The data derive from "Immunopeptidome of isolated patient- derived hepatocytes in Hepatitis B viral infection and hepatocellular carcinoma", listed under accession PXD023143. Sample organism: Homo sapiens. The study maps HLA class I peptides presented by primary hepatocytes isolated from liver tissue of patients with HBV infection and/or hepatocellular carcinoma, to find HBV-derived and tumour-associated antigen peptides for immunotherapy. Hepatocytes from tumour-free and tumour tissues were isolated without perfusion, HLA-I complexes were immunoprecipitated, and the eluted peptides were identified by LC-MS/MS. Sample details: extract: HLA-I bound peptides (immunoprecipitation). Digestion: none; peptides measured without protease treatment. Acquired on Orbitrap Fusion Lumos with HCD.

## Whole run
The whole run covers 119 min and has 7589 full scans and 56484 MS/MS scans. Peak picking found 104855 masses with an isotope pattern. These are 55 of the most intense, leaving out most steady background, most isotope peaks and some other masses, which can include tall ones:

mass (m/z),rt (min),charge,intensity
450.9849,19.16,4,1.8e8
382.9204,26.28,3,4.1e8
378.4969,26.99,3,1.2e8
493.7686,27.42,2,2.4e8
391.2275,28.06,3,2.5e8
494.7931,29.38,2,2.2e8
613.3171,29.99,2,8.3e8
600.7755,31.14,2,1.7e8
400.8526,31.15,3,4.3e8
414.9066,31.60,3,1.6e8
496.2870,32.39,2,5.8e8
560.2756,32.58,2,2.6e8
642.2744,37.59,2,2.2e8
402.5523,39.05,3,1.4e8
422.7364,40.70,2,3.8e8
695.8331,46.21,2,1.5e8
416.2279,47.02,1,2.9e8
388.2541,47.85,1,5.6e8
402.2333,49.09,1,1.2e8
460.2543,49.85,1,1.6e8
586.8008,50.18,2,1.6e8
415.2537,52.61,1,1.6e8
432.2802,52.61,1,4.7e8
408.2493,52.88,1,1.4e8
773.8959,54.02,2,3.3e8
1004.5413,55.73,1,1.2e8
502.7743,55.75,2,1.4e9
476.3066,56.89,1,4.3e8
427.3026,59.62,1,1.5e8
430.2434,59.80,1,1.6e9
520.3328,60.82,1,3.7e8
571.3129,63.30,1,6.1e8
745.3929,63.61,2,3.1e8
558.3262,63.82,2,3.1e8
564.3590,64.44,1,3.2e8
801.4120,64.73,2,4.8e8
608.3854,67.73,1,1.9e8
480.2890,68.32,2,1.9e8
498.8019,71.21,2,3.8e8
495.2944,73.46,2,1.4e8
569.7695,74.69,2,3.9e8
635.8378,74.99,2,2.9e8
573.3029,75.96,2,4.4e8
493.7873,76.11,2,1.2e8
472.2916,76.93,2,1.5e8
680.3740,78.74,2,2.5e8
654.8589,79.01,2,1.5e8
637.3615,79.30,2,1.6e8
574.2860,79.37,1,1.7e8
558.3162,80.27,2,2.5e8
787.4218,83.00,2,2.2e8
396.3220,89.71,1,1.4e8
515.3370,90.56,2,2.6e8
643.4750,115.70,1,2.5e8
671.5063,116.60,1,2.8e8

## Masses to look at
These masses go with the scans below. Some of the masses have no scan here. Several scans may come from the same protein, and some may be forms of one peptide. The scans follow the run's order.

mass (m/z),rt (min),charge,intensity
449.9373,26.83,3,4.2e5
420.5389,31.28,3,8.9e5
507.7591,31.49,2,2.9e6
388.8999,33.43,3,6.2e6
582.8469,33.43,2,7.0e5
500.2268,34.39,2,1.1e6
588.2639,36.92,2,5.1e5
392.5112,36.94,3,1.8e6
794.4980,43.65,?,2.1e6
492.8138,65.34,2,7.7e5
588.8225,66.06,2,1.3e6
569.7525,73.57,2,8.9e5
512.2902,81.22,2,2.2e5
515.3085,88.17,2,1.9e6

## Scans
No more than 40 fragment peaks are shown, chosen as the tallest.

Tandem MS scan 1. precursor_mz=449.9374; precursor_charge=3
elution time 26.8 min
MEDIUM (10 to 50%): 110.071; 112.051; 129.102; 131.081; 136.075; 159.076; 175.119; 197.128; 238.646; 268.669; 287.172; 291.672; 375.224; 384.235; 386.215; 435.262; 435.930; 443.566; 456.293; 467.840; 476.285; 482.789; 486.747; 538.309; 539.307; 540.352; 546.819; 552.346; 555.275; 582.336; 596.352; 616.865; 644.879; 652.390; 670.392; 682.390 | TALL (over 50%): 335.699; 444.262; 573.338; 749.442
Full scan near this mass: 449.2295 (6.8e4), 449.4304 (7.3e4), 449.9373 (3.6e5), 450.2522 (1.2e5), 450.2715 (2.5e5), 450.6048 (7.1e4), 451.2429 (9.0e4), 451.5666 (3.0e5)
Putative peptide: RVQPTPLRQPR (0.99)
What each peak is:
175.12: y1
291.67: b5^2
375.22: y6-17^2
384.24: b3
444.26: parent-17^3
482.79: y8^2
538.31: y9-17^2
539.31: y4-17
546.82: y9^2
582.34: b5
596.35: y10^2
652.39: y5-17
749.44: y6-17

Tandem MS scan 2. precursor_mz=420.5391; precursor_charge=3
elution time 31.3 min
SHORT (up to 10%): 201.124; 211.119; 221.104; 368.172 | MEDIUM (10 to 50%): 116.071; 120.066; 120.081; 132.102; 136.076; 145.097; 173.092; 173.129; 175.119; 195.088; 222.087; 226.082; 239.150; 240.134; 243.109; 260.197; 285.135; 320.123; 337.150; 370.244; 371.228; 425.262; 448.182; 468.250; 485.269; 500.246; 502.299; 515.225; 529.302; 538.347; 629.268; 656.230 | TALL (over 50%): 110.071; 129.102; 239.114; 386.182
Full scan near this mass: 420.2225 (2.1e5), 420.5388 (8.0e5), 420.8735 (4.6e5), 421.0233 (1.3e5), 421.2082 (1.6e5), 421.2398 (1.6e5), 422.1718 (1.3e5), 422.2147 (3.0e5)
Putative peptide: THFENENQKL (0.99)
What each peak is:
110.07: imm(H)
120.08: imm(F)
132.10: y1
211.12: a2
221.10: b2-18
239.11: b2
243.11: internal NQ
260.20: y2
285.14: internal HF
368.17: b3-18
370.24: y3-18
371.23: y3-17
386.18: b3
485.27: y4-17
500.25: internal ENQK
502.30: y4
515.23: b4
629.27: b5

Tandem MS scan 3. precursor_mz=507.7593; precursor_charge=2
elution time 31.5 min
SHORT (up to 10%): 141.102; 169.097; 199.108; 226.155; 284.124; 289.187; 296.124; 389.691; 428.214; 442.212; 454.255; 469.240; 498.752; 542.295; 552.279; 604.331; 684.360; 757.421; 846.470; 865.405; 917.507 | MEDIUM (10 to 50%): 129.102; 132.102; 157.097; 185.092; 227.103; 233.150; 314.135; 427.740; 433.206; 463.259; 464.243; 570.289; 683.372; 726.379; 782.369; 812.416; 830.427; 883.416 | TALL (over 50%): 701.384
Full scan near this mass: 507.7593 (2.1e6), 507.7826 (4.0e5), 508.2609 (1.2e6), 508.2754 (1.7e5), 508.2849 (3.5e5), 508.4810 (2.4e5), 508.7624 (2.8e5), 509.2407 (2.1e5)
Putative peptide: SPEPKDQTL (0.99)
What each peak is:
132.10: y1
157.10: a2
185.09: b2
199.11: internal PE-28
226.16: internal PK
227.10: internal PE
233.15: y2
296.12: b3-18
314.14: b3
433.21: b8-18^2
442.21: b8^2
464.24: y8^2
469.24: internal PKDQ
498.75: parent-18^2
570.29: internal PKDQT
604.33: y5
683.37: y6-18
684.36: y6-17
701.38: y6
782.37: b7
812.42: y7-18
830.43: y7
865.41: b8-18
883.42: b8

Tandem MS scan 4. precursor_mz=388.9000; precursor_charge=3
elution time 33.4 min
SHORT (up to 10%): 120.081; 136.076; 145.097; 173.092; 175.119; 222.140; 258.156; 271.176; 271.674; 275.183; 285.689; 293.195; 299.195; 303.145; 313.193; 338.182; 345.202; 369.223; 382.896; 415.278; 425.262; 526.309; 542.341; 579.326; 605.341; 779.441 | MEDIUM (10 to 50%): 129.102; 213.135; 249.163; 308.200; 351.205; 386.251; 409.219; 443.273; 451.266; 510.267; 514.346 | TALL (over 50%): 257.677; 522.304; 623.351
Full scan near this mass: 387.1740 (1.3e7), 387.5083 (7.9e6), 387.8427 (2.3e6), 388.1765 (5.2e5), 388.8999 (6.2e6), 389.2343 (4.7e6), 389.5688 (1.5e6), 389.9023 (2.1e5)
Putative peptide: RTKGVTAYRL (0.99)
What each peak is:
136.08: imm(Y)
145.10: internal TA-28
173.09: internal TA
213.14: b4-18^2
222.14: b4^2
258.16: b2
271.18: y2-17
271.67: b5^2
313.19: b6-18^2
369.22: b3-17
382.90: parent-18^3
386.25: b3
415.28: a4
425.26: b4-18
443.27: b4
451.27: y3
514.35: a5
522.30: y4
542.34: b5
605.34: y5-18
623.35: y5
779.44: y7

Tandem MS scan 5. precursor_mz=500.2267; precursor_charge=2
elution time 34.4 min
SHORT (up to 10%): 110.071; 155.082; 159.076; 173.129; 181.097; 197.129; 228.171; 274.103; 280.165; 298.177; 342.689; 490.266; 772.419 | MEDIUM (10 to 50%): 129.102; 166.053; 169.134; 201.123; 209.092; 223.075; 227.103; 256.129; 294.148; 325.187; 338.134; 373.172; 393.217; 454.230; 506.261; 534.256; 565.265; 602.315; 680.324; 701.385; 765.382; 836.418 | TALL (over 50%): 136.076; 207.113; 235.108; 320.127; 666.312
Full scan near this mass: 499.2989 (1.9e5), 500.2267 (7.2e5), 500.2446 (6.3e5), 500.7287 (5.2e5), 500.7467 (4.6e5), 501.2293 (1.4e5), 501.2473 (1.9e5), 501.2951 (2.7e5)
Putative peptide: EPEPVQPGM[Oxidation] (0.99)
What each peak is:
159.08: y2-64
166.05: y1
209.09: b2-18
223.08: y2
227.10: b2
256.13: y3-64
320.13: y3
325.19: internal PVQ
338.13: b3-18
454.23: internal EPVQ
534.26: b5-18
680.32: b6
Looks chimeric with: YAVTGDVKM[Oxidation], 2+, precursor 500.24. Ions: b2 235.11, y2 294.15, y3 393.22, y5 565.27, y6 666.31, y7 765.38, y8 836.42

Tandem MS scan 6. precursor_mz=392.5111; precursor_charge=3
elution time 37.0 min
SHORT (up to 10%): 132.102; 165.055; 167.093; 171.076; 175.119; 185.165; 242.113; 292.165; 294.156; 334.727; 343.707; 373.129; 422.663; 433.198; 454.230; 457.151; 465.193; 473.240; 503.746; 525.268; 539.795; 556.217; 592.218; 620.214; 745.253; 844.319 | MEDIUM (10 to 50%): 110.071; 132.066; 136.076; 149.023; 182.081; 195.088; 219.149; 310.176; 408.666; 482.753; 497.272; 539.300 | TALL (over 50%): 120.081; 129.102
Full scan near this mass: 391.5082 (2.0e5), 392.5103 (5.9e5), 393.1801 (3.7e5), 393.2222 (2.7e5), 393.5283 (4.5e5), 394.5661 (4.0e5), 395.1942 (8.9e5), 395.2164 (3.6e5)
Putative peptide: FVGHM[Oxidation]DYKY (0.99)
What each peak is:
110.07: imm(H)
120.08: imm(F)
136.08: imm(Y)
182.08: y1
219.15: a2
292.17: y2-18
294.16: internal VGH
310.18: y2
433.20: y7-64^2
457.15: internal GHM[Oxidation]D
465.19: y7^2
473.24: y3

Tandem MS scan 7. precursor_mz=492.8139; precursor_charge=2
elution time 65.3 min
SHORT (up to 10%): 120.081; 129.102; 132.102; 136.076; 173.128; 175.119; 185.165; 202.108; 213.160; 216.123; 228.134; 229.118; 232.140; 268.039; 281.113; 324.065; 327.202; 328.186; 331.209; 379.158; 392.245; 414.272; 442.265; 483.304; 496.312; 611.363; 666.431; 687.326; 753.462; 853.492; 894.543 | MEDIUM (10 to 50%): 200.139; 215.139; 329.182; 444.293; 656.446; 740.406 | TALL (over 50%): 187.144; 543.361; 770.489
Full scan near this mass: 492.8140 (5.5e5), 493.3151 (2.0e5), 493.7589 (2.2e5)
Putative peptide: TLNIVLVGR (0.99)
What each peak is:
175.12: y1
185.17: internal IV-28
187.14: a2
200.14: internal LN-28
213.16: internal IV
215.14: b2
228.13: internal LN
232.14: y2
327.20: internal NIV
329.18: b3
331.21: y3
414.27: a4
442.27: b4
444.29: y4
543.36: y5
656.45: y6
753.46: y7-17
770.49: y7

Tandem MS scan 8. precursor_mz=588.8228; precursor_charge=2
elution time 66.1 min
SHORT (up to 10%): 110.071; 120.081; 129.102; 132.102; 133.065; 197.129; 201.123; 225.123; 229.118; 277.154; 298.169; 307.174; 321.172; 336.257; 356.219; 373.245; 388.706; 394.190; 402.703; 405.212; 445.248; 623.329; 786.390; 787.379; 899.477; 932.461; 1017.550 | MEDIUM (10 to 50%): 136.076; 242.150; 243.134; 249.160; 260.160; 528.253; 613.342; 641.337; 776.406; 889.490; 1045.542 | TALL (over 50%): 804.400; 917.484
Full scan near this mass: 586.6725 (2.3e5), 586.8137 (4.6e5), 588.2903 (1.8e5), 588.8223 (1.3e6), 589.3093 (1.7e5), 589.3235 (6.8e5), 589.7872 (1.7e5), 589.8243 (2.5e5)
Putative peptide: ERNQIYIQL (0.99)
What each peak is:
132.10: y1
136.08: imm(Y)
242.15: y2-18
243.13: y2-17
249.16: internal IY-28
260.16: y2
277.15: internal IY
321.17: b5^2
356.22: y3-17
373.25: y3
394.19: b6-17^2
402.70: b6^2
405.21: internal QIY
528.25: b4
613.34: a5
623.33: b5-18
641.34: b5
776.41: a6
786.39: b6-18
787.38: b6-17
804.40: b6
889.49: a7
899.48: b7-18
917.48: b7
1017.55: a8
1045.54: b8

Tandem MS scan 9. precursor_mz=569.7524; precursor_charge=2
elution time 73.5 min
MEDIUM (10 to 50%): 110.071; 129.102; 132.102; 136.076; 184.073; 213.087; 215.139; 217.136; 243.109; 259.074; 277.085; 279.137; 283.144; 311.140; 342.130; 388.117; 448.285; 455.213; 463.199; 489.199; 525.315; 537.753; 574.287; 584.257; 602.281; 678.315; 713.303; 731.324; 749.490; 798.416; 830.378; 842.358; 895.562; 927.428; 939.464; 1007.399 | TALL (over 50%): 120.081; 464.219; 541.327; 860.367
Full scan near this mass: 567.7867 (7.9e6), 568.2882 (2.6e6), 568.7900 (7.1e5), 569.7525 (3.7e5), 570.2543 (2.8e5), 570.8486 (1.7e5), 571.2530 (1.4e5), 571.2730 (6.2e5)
Putative peptide: FPDELEEM[Oxidation]L (0.99)
What each peak is:
120.08: imm(F)
132.10: y1
215.14: y2-64
217.14: a2
279.14: y2
342.13: internal PDE
455.21: internal PDEL
489.20: b4
537.75: parent-64^2
574.29: a5
584.26: internal PDELE
602.28: b5
713.30: internal PDELEE
731.32: b6
830.38: y7-64
842.36: b7-18
860.37: b7
927.43: y8-64
1007.40: b8

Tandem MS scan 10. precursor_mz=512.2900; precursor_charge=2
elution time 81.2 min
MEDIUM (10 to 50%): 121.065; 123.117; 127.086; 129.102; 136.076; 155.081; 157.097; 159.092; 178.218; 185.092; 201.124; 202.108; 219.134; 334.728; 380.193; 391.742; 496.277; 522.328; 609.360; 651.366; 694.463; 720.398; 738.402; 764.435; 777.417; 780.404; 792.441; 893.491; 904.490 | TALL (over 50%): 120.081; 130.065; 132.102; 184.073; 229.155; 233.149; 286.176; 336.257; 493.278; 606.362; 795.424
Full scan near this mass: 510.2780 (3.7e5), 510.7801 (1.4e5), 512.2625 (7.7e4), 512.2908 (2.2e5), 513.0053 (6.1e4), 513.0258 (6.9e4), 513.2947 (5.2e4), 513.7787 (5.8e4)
Putative peptide: SPPTLLEGPL (0.99)
What each peak is:
132.10: y1
157.10: a2
185.09: b2
229.16: y2
286.18: y3
496.28: b5
522.33: internal PPTLL
609.36: b6
720.40: b7-18
738.40: b7
777.42: b8-18
795.42: b8

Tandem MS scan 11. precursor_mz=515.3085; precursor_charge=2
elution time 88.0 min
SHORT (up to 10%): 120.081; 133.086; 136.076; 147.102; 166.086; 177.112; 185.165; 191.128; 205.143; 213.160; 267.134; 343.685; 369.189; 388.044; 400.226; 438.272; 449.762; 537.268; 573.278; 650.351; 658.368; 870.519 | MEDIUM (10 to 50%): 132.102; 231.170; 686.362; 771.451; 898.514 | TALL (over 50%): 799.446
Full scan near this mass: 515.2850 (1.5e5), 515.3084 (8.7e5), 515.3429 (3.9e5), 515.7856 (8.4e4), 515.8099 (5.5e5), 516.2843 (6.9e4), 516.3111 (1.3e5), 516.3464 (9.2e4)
Putative peptide: RPDGFLLVL (0.99)
What each peak is:
120.08: imm(F)
132.10: y1
213.16: y2-18
231.17: y2
343.69: b6^2
369.19: b3
400.23: b7^2
449.76: b8^2
573.28: b5
658.37: a6
686.36: b6
771.45: a7
799.45: b7
870.52: a8
898.51: b8

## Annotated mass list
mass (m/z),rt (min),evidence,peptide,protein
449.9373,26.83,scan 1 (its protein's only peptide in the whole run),RVQPTPLRQPR,SELENOO (rests on one peptide)
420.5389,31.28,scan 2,THFENENQKL,MIA2
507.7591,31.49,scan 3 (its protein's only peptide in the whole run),SPEPKDQTL,PSMD1 (rests on one peptide)
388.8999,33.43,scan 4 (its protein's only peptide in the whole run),RTKGVTAYRL,ST8SIA6 (rests on one peptide)
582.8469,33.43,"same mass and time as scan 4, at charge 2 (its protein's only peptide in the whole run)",RTKGVTAYRL,ST8SIA6 (rests on one peptide)
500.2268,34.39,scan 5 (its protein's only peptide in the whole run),EPEPVQPGM[Oxidation],TRIM35 (rests on one peptide)
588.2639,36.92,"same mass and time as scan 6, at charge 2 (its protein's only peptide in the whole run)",FVGHM[Oxidation]DYKY,GTPBP4 (rests on one peptide)
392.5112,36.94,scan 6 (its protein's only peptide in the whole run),FVGHM[Oxidation]DYKY,GTPBP4 (rests on one peptide)
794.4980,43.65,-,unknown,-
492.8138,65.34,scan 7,TLNIVLVGR,GIMAP8
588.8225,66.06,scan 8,ERNQIYIQL,MIA2 (or a close relative)
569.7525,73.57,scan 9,FPDELEEM[Oxidation]L,PIK3CB
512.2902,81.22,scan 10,SPPTLLEGPL,MIA2
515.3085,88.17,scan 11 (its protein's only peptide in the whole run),RPDGFLLVL,PIM3 (rests on one peptide)

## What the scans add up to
- Scans 2, 8 and 10: 3 peptides of Melanoma inhibitory activity protein 2 (MIA2, Q96PC5). These scans cover residues 940-948, 977-986 and 1144-1153 of its 1412 residues. 1 of the peptides could also come from a close relative.